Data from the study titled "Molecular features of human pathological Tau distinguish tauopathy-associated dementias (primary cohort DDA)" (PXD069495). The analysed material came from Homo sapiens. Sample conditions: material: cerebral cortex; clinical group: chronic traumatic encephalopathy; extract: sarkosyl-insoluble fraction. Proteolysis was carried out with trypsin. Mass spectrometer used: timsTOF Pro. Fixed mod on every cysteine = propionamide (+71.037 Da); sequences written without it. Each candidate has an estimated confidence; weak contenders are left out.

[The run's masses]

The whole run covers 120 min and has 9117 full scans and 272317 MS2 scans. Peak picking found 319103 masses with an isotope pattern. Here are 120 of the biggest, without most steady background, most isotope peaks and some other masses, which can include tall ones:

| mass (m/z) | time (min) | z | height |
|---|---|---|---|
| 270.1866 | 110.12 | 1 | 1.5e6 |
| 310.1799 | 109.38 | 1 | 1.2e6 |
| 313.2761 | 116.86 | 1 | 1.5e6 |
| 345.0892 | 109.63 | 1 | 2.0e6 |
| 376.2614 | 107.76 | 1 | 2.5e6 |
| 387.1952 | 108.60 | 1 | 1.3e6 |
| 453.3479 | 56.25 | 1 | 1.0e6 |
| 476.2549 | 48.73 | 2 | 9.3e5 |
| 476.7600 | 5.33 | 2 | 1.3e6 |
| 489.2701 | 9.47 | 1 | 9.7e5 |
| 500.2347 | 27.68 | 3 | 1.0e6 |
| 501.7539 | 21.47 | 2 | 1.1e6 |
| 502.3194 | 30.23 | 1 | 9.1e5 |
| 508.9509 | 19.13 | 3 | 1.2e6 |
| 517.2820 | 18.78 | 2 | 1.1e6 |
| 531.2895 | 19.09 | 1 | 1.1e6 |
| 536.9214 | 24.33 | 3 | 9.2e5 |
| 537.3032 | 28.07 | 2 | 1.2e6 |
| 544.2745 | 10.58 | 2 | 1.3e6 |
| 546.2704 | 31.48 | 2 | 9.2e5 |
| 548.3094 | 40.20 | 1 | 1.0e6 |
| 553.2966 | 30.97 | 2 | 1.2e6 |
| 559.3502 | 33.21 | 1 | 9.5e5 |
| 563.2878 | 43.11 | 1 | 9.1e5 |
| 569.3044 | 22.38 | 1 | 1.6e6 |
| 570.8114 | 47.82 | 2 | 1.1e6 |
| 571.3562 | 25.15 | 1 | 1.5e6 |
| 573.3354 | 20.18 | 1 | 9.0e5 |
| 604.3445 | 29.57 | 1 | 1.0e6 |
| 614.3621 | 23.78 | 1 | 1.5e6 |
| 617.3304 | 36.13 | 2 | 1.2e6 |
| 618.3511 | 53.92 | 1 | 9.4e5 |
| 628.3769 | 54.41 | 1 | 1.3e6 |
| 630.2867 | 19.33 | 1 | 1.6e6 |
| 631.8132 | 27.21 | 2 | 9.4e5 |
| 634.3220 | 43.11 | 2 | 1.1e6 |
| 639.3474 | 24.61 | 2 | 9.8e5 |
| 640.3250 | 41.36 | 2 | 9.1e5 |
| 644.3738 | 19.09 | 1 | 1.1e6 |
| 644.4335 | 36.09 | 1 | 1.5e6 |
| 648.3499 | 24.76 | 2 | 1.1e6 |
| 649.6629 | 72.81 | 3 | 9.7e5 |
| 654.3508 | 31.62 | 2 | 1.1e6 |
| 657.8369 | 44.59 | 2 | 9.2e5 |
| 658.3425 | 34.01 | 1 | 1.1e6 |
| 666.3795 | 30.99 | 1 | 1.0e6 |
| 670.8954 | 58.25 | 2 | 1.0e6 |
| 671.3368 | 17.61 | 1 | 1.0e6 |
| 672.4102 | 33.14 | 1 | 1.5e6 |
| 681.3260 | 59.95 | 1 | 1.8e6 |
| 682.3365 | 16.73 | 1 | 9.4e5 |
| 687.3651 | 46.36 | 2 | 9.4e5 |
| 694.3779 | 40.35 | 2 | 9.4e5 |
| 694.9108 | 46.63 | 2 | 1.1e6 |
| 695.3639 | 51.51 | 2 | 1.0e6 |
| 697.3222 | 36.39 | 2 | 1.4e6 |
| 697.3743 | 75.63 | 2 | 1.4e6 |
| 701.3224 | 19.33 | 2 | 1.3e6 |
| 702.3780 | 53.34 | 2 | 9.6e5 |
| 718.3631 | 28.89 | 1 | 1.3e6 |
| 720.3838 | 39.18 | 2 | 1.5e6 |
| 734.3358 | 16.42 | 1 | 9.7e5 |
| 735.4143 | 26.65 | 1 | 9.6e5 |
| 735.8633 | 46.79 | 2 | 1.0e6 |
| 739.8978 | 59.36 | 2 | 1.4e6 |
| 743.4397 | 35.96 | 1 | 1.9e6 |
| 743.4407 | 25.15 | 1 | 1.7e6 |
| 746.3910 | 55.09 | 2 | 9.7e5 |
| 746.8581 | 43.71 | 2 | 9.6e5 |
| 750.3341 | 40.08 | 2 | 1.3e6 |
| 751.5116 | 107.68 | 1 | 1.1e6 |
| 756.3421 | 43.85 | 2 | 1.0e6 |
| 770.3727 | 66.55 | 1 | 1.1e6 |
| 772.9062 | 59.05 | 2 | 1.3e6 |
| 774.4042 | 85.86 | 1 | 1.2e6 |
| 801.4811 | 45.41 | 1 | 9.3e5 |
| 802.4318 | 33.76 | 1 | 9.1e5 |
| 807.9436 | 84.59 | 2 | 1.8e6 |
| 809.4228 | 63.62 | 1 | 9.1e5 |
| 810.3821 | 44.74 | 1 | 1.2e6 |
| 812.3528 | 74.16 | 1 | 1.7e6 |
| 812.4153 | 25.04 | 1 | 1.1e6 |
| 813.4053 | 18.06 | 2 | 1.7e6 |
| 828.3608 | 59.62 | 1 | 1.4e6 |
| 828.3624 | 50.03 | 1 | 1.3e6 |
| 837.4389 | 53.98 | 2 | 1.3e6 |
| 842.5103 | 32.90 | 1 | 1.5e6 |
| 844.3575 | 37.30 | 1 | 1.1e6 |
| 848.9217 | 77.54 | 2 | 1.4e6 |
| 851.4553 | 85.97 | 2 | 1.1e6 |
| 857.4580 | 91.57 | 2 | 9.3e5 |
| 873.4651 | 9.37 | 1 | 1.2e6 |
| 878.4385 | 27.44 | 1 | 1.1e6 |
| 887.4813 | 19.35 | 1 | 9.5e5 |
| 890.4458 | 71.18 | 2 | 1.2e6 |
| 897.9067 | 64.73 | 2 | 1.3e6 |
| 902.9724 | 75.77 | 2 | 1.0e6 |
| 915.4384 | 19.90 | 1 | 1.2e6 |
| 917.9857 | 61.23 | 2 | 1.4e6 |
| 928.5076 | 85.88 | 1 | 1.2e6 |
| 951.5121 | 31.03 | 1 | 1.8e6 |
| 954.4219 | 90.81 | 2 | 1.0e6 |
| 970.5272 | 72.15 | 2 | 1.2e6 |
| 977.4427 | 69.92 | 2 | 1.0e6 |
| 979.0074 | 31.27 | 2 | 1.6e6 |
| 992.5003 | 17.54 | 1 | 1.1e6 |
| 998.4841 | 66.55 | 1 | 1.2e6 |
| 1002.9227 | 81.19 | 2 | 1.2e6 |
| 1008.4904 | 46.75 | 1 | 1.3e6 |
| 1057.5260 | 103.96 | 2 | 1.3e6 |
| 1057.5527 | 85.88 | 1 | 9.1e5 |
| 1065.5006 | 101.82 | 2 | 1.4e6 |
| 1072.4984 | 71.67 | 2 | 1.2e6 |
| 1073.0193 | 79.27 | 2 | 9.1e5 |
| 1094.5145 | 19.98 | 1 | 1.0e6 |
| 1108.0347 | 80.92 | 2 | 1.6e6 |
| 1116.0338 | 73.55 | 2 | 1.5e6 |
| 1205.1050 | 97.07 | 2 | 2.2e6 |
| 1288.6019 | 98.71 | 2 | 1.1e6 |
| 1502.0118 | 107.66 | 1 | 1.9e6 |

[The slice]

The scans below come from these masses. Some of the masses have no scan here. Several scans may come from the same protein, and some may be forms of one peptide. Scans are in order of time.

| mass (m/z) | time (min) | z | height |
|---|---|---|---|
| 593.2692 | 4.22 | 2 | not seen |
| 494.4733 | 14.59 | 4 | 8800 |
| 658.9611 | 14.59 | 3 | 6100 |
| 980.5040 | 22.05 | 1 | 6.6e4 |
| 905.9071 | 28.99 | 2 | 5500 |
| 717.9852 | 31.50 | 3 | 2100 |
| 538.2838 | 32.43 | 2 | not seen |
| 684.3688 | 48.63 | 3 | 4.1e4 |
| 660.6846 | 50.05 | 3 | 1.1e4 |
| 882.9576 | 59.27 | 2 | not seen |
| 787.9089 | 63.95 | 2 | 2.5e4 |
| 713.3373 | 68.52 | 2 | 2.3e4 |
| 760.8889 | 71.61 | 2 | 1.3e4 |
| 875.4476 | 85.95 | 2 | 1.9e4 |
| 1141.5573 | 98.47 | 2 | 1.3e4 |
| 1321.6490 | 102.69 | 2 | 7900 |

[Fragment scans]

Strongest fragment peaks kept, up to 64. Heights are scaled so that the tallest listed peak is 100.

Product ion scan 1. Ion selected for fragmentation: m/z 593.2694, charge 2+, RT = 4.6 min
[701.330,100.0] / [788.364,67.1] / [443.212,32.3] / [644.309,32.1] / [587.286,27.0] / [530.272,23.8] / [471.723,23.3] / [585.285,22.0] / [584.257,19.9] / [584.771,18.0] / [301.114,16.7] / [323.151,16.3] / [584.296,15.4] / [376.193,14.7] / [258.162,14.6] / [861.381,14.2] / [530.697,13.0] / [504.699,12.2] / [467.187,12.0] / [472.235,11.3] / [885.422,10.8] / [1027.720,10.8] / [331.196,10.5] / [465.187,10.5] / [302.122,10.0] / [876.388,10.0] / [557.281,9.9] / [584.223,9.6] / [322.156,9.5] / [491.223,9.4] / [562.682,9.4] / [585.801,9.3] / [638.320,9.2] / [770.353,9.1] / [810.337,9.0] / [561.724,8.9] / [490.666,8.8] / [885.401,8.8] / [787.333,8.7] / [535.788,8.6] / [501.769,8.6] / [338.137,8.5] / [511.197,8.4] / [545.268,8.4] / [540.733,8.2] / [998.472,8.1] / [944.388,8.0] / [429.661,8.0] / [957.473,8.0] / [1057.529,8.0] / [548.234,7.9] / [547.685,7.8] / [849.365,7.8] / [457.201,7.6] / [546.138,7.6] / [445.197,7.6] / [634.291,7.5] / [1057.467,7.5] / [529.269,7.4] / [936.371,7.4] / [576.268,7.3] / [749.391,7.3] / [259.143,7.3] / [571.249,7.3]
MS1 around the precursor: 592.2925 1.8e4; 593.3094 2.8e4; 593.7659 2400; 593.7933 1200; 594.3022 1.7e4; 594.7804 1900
Fragment assignments: 376.193: y4; 530.272: y6; 587.286: y7; 644.309: y8; 701.330: y9; 788.364: y10; 885.422: y11; 443.212: y11^2; 471.723: y12^2; 301.114: b4; 810.337: b11; 770.353: y10-H2O; 491.223: y13-H2O^2; 467.187: b6-H2O; 936.371: b13-H2O; 584.257: prec-H2O^2
Leading candidate: (+42.01)-SGGGPSGGGPGGSGR
ID confidence: 0.99
Next best: nothing close

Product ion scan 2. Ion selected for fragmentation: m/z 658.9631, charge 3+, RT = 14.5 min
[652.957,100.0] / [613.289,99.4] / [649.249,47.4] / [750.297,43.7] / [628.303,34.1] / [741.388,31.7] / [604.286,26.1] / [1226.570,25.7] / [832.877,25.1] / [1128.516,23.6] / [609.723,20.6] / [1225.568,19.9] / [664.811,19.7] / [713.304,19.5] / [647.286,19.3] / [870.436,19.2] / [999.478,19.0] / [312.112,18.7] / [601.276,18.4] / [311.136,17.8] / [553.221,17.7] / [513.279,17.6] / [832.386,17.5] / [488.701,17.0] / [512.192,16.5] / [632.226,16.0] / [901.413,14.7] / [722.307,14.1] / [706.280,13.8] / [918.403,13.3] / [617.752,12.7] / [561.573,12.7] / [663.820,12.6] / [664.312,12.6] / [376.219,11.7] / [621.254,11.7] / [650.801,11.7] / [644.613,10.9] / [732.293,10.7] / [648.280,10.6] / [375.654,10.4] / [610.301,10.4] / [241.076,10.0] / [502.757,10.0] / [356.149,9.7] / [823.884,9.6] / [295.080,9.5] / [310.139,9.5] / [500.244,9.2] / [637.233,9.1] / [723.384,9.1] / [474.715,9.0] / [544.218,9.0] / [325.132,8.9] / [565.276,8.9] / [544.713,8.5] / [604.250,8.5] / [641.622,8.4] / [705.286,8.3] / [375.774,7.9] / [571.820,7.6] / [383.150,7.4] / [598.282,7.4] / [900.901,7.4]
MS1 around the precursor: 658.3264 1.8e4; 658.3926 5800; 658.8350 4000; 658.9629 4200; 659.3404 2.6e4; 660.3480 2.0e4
Fragment assignments: 376.219: y4; 513.279: y5; 628.303: y6; 741.388: y7; 870.436: y8; 999.478: y9; 500.244: y9^2; 1128.516: y10; 1225.568: y11; 613.289: y11^2; 663.820: y12^2; 832.386: y15^2; 900.901: y16^2; 312.112: b2; 383.150: b3; 512.192: b4; 649.249: b5; 325.132: b5^2; 750.297: b6; 375.654: b6^2; 488.701: b8^2; 553.221: b9^2; 617.752: b10^2; 610.301: y6-H2O; 723.384: y7-H2O; 604.286: y11-H2O^2; 732.293: b6-H2O; 544.218: b9-H2O^2; 621.254: a5; 722.307: a6; 652.957: prec-H2O^3; 713.304: internal PEEEID; 1226.570: y11 M+1
Leading candidate: CHAEHTPEEEIDHTGAK
ID confidence: 0.99
Next best: nothing close

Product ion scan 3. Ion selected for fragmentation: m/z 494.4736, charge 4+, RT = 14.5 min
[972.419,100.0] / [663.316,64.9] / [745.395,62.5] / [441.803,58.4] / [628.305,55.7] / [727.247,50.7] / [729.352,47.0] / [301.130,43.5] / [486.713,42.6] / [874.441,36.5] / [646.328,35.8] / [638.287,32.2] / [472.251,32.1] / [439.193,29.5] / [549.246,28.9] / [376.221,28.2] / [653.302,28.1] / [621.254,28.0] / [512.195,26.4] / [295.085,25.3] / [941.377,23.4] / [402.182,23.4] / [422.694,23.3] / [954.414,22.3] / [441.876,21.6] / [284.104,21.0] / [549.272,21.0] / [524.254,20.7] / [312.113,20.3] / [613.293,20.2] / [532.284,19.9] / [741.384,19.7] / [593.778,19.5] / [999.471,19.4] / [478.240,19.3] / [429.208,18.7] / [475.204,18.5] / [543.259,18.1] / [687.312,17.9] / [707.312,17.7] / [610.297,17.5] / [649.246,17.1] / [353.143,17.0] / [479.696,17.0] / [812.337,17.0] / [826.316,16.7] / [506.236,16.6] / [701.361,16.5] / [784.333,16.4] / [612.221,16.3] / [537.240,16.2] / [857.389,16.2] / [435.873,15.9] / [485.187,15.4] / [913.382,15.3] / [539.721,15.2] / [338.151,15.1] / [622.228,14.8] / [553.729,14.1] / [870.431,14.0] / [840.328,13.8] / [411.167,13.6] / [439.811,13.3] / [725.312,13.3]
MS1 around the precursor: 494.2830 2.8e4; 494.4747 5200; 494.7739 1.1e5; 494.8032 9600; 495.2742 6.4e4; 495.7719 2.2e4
Same neutral mass as scan 2, at another charge and at about the same time. Shared peaks include scan 2's b4, b5, y4, y6, y7, y8, y9 and y11^2.
Fragment assignments: 376.221: y4; 628.305: y6; 741.384: y7; 870.431: y8; 999.471: y9; 613.293: y11^2; 312.113: b2; 512.195: b4; 649.246: b5; 610.297: y6-H2O; 479.696: b8-H2O^2; 621.254: a5
Leading candidate: CHAEHTPEEEIDHTGAK
ID confidence: 0.99
Next best: nothing close
Probable co-eluting peptide: IEVNNATAR [z=2] - 532.284: y5; 646.328: y6; 745.395: y7; 874.441: y8

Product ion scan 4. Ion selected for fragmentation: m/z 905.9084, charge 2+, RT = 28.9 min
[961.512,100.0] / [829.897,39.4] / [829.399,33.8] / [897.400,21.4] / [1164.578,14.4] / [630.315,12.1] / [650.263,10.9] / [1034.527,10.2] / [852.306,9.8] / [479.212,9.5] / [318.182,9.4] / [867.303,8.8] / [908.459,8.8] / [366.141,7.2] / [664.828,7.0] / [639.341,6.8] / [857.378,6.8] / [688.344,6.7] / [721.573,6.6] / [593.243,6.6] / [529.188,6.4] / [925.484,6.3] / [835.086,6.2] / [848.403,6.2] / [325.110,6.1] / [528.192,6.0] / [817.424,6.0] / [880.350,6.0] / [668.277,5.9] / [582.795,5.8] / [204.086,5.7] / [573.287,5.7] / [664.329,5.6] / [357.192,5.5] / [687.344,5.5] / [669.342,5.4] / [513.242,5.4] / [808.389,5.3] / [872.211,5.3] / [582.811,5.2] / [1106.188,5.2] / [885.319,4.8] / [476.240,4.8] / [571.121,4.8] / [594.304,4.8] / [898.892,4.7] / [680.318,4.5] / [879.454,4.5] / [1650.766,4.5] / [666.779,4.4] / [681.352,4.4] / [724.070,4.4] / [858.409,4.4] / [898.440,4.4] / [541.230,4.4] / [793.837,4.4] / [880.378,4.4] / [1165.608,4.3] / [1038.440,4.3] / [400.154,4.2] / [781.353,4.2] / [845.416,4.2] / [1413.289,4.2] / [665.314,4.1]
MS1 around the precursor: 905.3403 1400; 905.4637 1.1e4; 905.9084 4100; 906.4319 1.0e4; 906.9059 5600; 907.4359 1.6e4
Fragment assignments: 318.182: y4; 476.240: y6; 630.315: y8; 687.344: y9; 845.416: y11; 857.378: y25^2; 668.277: b11; 669.342: y9-H2O; 593.243: b10-H2O; 650.263: b11-H2O; 897.400: prec-NH3^2
Leading candidate: PGGGGGGGGGGPGGSASGPGGTGGGK
ID confidence: 0.90
Next best: nothing close

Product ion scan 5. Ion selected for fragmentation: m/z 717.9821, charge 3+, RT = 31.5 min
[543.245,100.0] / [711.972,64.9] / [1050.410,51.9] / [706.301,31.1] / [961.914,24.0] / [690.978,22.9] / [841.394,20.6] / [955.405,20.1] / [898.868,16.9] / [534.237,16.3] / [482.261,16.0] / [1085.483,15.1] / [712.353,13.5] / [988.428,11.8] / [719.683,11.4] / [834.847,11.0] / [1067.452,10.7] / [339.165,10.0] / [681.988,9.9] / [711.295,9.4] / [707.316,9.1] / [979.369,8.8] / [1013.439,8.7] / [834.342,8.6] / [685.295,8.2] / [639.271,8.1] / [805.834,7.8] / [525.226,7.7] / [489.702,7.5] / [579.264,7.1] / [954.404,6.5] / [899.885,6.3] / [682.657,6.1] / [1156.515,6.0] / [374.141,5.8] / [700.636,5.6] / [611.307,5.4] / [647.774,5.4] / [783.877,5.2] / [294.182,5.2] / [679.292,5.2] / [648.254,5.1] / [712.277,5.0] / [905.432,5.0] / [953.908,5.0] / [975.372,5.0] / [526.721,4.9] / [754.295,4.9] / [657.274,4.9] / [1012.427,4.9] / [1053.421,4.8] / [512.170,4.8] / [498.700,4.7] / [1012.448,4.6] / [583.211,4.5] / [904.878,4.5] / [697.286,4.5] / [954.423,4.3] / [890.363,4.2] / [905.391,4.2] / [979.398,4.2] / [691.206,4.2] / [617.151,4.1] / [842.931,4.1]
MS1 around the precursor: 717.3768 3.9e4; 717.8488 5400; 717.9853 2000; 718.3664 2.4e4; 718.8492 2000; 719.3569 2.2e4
Fragment assignments: 294.182: y2; 482.261: y4; 611.307: y5; 712.353: y6; 841.394: y7; 988.428: y8; 1085.483: y9; 543.245: y9^2; 1156.515: y10; 805.834: y14^2; 834.342: y15^2; 898.868: y16^2; 955.405: y17^2; 1012.427: y18^2; 657.274: b6; 498.700: b9^2; 1067.452: b10; 534.237: y9-H2O^2; 890.363: y16-NH3^2; 339.165: b3-NH3; 525.226: b5-NH3; 639.271: b6-H2O; 979.369: b9-NH3; 489.702: b9-H2O^2; 1050.410: b10-NH3; 712.277: b13-NH3^2; 711.972: prec-H2O^3; 374.141: internal PM(+15.99)E; 834.847: y15^2 M+1
Leading candidate: QNLEGDHSDAPM(+15.99)ETETSFK
ID confidence: 0.99
Next best: nothing close

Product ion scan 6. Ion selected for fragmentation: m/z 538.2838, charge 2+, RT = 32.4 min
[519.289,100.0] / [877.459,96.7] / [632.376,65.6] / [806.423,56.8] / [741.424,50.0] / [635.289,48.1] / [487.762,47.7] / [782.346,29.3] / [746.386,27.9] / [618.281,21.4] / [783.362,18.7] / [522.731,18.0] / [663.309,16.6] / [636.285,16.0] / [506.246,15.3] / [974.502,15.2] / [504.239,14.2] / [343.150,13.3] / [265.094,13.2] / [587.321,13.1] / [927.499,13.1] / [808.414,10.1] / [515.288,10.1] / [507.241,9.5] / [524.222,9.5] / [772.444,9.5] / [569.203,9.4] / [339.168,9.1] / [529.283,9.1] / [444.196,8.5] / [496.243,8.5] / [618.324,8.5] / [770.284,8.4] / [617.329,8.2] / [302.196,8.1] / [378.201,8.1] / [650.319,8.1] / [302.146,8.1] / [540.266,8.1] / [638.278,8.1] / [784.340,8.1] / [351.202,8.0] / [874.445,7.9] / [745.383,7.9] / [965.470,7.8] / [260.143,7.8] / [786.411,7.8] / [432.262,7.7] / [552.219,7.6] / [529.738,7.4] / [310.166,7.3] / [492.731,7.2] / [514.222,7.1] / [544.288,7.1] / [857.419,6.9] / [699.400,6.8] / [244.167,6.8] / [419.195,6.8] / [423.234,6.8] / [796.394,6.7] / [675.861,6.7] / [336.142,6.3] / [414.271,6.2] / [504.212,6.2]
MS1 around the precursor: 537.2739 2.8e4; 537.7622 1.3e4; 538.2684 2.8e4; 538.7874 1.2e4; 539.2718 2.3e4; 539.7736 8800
Fragment assignments: 432.262: y4; 519.289: y5; 260.143: y5^2; 632.376: y6; 806.423: y7; 877.459: y8; 974.502: y9; 487.762: y9^2; 444.196: b4; 302.146: y3-NH3; 796.394: b8-H2O; 529.283: prec-H2O^2
Leading candidate: TPACISLGSR
ID confidence: 0.99
Next best: nothing close

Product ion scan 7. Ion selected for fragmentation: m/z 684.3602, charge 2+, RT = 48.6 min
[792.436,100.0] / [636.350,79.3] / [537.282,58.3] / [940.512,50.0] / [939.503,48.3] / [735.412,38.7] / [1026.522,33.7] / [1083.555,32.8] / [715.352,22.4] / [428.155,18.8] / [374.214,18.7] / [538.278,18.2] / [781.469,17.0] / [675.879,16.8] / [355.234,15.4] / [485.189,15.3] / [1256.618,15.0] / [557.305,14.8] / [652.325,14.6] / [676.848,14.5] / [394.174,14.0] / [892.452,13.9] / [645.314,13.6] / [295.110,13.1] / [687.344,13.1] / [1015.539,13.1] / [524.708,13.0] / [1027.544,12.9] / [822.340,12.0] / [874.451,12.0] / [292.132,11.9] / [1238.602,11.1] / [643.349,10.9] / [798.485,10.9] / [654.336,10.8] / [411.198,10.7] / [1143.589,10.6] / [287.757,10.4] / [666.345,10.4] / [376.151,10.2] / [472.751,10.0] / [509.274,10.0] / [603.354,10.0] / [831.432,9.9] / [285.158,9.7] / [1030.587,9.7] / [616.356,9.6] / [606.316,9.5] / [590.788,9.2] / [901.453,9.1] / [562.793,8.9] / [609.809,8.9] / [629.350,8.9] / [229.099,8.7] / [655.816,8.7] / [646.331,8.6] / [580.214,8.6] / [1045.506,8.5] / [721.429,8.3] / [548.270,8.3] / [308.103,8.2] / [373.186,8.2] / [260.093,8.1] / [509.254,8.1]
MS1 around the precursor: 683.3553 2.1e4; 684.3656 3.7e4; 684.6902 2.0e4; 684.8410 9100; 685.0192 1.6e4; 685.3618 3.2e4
Fragment assignments: 374.214: y3; 537.282: y4; 636.350: y5; 735.412: y6; 792.436: y7; 939.503: y8; 1026.522: y9; 1083.555: y10; 285.158: b3; 831.432: b9; 590.788: y11-NH3^2; 411.198: b5-H2O; 715.352: b8-NH3; 940.512: y8 M+1
Leading candidate: IGNGSFGVVYQAR
ID confidence: 0.99
Next best: nothing close

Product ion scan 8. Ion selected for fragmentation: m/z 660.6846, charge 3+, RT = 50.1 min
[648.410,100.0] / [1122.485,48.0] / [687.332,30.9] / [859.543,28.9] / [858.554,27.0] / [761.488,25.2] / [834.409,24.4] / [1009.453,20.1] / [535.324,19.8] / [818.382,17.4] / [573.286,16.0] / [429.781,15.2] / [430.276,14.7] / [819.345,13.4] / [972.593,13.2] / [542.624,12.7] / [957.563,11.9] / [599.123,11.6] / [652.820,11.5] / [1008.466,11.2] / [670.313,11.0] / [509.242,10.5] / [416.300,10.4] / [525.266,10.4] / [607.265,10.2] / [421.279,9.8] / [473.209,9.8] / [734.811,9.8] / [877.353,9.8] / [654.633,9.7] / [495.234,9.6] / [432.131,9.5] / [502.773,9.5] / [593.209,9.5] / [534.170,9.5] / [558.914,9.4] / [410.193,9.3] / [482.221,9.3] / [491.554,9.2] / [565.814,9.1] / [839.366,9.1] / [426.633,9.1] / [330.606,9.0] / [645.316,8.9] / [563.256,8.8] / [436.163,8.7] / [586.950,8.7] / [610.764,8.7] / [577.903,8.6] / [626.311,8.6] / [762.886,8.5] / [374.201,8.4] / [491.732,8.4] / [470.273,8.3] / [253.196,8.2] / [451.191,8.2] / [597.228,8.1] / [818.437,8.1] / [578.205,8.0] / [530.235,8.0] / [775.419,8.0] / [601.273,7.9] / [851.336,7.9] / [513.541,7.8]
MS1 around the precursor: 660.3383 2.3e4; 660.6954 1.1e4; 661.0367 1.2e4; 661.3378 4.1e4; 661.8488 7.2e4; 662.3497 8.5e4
Fragment assignments: 535.324: y4; 648.410: y5; 761.488: y6; 858.554: y7; 429.781: y7^2; 972.593: y8; 818.437: y13^2; 573.286: b5; 687.332: b6; 834.409: b7; 1122.485: b9; 670.313: b6-NH3; 601.273: b10-H2O^2
Leading candidate: SKELDNFCNPIIYKPK
ID confidence: 0.99
Next best: nothing close

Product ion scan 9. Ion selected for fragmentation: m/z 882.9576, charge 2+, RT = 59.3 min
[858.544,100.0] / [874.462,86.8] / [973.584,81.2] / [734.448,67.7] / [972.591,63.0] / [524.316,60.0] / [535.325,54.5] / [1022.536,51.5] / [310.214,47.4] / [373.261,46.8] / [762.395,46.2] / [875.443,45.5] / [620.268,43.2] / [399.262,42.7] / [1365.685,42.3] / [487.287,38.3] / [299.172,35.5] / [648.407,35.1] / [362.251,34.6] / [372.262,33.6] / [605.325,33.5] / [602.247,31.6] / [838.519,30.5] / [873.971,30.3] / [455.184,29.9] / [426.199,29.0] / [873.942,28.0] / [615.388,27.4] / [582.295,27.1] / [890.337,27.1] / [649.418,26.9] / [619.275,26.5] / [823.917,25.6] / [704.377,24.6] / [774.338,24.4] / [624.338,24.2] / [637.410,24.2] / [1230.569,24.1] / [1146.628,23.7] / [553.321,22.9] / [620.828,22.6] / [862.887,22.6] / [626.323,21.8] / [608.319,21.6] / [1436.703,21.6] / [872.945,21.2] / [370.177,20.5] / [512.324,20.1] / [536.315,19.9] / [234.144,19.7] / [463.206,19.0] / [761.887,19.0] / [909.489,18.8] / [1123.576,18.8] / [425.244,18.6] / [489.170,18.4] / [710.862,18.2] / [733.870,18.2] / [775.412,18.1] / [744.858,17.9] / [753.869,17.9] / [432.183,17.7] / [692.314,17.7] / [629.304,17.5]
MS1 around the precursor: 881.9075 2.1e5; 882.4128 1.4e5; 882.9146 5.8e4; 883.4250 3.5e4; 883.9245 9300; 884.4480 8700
Compared with scan 8, this peptide measures about 215.13 Da lighter. The peaks in common include that scan's y4, y5, y7 and y8. Moved by the same mass: that scan's b7 to 619.275 (b5 here).
Fragment assignments: 372.262: y3; 535.325: y4; 648.407: y5; 858.544: y7; 972.591: y8; 1146.628: y9; 704.377: y11^2; 761.887: y12^2; 619.275: b5; 1230.569: b10; 455.184: b4-NH3; 602.247: b5-NH3; 890.337: b7-NH3; 873.942: prec-H2O^2; 615.388: internal PIIYK
Leading candidate: ELDNFCNPIIYKPK
ID confidence: 0.99
Next best: nothing close

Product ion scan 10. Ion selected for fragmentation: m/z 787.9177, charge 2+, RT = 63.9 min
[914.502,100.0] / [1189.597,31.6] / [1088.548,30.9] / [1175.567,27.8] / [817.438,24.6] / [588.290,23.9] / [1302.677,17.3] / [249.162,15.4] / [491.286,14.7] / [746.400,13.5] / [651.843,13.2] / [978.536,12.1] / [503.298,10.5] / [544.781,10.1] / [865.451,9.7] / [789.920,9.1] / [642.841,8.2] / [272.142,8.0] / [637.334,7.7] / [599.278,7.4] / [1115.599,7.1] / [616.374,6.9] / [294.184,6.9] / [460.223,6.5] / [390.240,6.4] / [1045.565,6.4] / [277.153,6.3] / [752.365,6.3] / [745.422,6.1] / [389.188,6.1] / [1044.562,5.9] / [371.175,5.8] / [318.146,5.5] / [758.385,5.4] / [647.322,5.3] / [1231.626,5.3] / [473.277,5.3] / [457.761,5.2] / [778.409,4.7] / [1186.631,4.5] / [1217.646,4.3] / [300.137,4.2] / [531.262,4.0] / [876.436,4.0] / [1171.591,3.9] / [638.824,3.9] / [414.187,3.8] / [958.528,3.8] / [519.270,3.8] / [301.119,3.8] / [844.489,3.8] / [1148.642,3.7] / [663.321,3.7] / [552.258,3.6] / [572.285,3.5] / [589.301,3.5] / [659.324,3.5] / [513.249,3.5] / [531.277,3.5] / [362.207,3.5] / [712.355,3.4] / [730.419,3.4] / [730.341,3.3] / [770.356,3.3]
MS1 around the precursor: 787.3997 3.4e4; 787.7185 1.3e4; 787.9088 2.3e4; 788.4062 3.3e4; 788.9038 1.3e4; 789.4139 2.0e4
Fragment assignments: 746.400: y6; 817.438: y7; 1044.562: y9; 1115.599: y10; 1186.631: y11; 318.146: b3; 389.188: b4; 460.223: b5; 531.262: b6; 659.324: b7; 758.385: b8; 300.137: b3-H2O; 371.175: b4-H2O; 513.249: b6-H2O; 1045.565: y9 M+1
Leading candidate: SVMAAAQVAGLNCLR
ID confidence: 0.99
Next best: nothing close

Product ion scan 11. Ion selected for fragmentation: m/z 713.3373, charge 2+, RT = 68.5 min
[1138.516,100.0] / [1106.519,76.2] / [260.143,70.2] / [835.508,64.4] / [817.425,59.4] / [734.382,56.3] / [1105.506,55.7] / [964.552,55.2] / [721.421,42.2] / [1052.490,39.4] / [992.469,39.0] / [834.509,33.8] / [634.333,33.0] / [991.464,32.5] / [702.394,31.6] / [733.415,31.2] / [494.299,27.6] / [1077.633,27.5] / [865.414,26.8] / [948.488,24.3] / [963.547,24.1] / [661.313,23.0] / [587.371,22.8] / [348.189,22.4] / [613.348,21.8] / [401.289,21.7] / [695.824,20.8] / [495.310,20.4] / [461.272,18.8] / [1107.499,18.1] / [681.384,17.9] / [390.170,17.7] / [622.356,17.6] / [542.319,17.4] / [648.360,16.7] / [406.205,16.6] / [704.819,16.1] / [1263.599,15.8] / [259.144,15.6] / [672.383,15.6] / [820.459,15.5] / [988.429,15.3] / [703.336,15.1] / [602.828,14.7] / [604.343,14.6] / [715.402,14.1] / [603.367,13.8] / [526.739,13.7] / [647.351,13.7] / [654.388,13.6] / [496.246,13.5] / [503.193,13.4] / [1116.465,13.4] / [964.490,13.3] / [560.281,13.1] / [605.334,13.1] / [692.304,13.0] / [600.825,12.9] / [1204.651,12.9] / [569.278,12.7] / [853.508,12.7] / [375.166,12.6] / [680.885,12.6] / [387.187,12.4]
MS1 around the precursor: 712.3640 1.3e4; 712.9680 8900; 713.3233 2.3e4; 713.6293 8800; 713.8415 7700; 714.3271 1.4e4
Fragment assignments: 348.189: y3; 461.272: y4; 647.351: y5; 734.382: y6; 865.414: y7; 1138.516: y10; 375.166: b3; 260.143: a2; 704.819: prec-NH3^2; 387.187: internal ISDA
Leading candidate: CISDAMSWLNSK
ID confidence: 0.99
Next best: nothing close

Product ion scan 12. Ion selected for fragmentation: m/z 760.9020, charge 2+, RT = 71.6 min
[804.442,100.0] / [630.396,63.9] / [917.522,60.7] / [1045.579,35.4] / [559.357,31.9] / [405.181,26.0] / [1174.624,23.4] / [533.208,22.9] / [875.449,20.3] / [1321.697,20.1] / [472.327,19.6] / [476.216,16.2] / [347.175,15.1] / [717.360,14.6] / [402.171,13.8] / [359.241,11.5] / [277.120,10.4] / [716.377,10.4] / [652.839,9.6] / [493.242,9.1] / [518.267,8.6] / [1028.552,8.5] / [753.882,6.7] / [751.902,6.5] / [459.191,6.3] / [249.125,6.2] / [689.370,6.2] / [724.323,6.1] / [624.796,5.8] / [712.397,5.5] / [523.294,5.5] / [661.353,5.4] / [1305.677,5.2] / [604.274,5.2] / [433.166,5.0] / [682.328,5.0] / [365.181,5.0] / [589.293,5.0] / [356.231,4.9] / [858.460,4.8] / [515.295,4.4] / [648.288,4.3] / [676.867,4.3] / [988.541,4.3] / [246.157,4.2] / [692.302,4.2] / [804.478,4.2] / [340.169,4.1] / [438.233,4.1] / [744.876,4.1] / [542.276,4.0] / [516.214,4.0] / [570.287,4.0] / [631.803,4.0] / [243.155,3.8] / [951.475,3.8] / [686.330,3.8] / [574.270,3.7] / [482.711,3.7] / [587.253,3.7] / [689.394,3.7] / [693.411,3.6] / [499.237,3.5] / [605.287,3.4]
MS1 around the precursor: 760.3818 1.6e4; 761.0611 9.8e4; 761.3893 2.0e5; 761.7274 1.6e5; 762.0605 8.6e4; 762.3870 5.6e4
Fragment assignments: 246.157: y2; 359.241: y3; 472.327: y4; 559.357: y5; 630.396: y6; 804.442: y7; 917.522: y8; 1045.579: y9; 523.294: y9^2; 1174.624: y10; 1321.697: y11; 661.353: y11^2; 347.175: b3; 476.216: b4; 604.274: b5; 717.360: b6; 1028.552: y9-NH3; 652.839: y11-NH3^2; 716.377: y12-H2O^2; 459.191: b4-NH3; 587.253: b5-NH3; 751.902: prec-H2O^2; 249.125: internal FE-CO; 277.120: internal FE; 405.181: internal QFE
Leading candidate: AQFEQLCASLLAR
ID confidence: 0.99
Next best: nothing close

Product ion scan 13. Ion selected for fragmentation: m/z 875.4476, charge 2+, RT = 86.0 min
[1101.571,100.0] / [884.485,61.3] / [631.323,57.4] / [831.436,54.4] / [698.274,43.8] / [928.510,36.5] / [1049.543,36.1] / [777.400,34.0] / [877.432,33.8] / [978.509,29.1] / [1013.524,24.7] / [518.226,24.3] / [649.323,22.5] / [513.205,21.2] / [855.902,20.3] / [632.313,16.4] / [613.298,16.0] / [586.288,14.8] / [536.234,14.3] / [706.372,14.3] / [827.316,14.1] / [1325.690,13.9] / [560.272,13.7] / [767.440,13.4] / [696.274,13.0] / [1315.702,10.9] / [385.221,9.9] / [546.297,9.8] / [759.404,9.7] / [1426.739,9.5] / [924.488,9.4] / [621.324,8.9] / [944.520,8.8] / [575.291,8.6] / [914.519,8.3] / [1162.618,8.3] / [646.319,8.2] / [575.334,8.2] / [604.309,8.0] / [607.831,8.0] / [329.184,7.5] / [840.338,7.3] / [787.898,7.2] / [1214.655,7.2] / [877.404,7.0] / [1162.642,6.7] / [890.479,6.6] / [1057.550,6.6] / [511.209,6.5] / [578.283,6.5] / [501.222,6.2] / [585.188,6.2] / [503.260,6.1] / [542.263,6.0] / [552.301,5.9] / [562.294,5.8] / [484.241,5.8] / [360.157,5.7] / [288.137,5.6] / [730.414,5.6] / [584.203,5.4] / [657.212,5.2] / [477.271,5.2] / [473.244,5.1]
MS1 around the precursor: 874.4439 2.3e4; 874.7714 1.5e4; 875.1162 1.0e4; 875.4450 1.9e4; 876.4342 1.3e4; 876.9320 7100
Fragment assignments: 575.334: y4; 890.479: y7; 1101.571: y9; 1214.655: y10; 607.831: y10^2; 1315.702: y11; 536.234: b5; 649.323: b6; 1426.739: y12-H2O; 787.898: y13-NH3^2; 288.137: b3-H2O; 518.226: b5-H2O; 621.324: a6
Leading candidate: ASFETLPNISDLCLR
ID confidence: 0.90
Next best: nothing close

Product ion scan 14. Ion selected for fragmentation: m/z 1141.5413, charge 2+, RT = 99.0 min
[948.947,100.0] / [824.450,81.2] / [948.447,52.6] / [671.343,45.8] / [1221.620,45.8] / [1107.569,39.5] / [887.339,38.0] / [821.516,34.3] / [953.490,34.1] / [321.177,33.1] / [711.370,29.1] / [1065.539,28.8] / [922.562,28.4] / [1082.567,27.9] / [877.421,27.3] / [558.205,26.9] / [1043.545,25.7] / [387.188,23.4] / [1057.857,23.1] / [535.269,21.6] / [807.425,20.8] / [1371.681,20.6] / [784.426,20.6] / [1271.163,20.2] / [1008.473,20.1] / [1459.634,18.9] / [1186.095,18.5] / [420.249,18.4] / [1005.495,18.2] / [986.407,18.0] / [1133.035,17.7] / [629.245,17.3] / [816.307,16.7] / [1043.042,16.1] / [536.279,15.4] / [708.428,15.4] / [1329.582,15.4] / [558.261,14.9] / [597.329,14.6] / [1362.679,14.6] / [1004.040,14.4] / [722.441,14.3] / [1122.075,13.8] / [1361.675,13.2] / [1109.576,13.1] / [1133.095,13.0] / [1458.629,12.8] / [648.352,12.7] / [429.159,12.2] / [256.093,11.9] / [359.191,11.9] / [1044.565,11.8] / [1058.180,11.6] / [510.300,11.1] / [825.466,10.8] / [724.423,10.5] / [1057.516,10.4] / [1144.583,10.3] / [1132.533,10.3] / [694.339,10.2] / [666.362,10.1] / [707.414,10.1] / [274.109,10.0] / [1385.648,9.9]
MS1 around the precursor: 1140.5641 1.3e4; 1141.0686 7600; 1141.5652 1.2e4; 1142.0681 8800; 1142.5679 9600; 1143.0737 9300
Fragment assignments: 321.177: y3; 420.249: y4; 535.269: y5; 648.352: y6; 877.421: y8; 1008.473: y9; 1329.582: y11; 1458.629: y12; 948.447: y16^2; 387.188: b4; 597.329: b6; 711.370: b7; 824.450: b8; 953.490: b9; 256.093: b3-H2O; 694.339: b7-NH3; 807.425: b8-NH3; 359.191: a4; 1132.533: prec-H2O^2; 1133.035: prec-NH3^2; 948.947: y16^2 M+1; 1459.634: y12 M+1
Leading candidate: ASDLPLNIECFMNDLDVSSK
ID confidence: 0.99
Next best: nothing close

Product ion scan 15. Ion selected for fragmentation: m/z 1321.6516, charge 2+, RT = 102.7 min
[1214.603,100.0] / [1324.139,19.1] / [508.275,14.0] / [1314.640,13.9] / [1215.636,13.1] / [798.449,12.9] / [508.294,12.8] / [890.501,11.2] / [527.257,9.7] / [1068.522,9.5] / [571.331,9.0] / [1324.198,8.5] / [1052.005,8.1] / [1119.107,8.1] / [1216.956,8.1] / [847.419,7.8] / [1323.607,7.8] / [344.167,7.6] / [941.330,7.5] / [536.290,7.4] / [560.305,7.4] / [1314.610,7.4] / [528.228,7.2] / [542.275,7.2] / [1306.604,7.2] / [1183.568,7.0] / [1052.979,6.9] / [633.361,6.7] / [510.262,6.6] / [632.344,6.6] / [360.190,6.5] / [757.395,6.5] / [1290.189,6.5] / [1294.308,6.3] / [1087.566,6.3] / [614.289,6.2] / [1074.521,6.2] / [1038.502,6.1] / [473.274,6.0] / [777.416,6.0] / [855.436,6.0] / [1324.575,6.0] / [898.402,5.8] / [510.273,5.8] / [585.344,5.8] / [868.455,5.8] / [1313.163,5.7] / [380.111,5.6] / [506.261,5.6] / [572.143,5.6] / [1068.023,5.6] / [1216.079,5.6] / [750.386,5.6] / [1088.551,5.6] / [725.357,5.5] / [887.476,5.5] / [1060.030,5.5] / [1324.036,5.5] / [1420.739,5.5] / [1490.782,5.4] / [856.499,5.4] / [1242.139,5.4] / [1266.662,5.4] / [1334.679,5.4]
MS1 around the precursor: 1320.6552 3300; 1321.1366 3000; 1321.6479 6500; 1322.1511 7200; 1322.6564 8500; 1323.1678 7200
Fragment assignments: 510.262: y4; 1068.023: y19^2; 1214.603: y22^2; 508.275: b5; 890.501: b9; 1313.163: prec-NH3^2; 1068.522: y19^2 M+1
Leading candidate: DVPPVPTLADIAWIAADEEETYAR
ID confidence: 0.60
Next best: nothing close

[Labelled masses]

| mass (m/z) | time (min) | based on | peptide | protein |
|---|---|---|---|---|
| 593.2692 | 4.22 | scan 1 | (+42.01)-SGGGPSGGGPGGSGR | GSK3A |
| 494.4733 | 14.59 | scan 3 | CHAEHTPEEEIDHTGAK | HSPA4L |
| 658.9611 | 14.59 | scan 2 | CHAEHTPEEEIDHTGAK | HSPA4L |
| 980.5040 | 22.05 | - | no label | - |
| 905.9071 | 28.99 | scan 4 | PGGGGGGGGGGPGGSASGPGGTGGGK | GSK3A |
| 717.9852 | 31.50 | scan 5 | QNLEGDHSDAPM(+15.99)ETETSFK | HSPA4L |
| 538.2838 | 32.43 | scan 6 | TPACISLGSR | HSPA4L |
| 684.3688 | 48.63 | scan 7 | IGNGSFGVVYQAR | GSK3A |
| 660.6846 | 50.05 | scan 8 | SKELDNFCNPIIYKPK | HSPA4L |
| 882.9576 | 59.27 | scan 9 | ELDNFCNPIIYKPK | HSPA4L |
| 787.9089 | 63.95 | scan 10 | SVMAAAQVAGLNCLR | HSPA4L |
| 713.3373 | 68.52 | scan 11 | CISDAMSWLNSK | HSPA4L |
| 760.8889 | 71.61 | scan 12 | AQFEQLCASLLAR | HSPA4L |
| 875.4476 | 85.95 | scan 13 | ASFETLPNISDLCLR | MTFR1L |
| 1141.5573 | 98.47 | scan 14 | ASDLPLNIECFMNDLDVSSK | HSPA4L |
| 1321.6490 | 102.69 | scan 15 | DVPPVPTLADIAWIAADEEETYAR (uncertain) | MTFR1L, if the peptide is right |

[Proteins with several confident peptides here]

- Scans 1, 4 and 7: 3 peptides of Glycogen synthase kinase-3 alpha (GSK3A, P49840). These scans cover residues 2-16, 25-50 and 125-137 of its 483 residues.
- Scans 2, 3, 5, 6, 8, 9, 10, 11, 12 and 14: 9 peptides of Heat shock 70 kDa protein 4L (HSPA4L, O95757). These scans cover residues 35-44, 155-169, 281-300, 304-316, 501-519, 540-556, 740-751 and 775-790 of its 839 residues.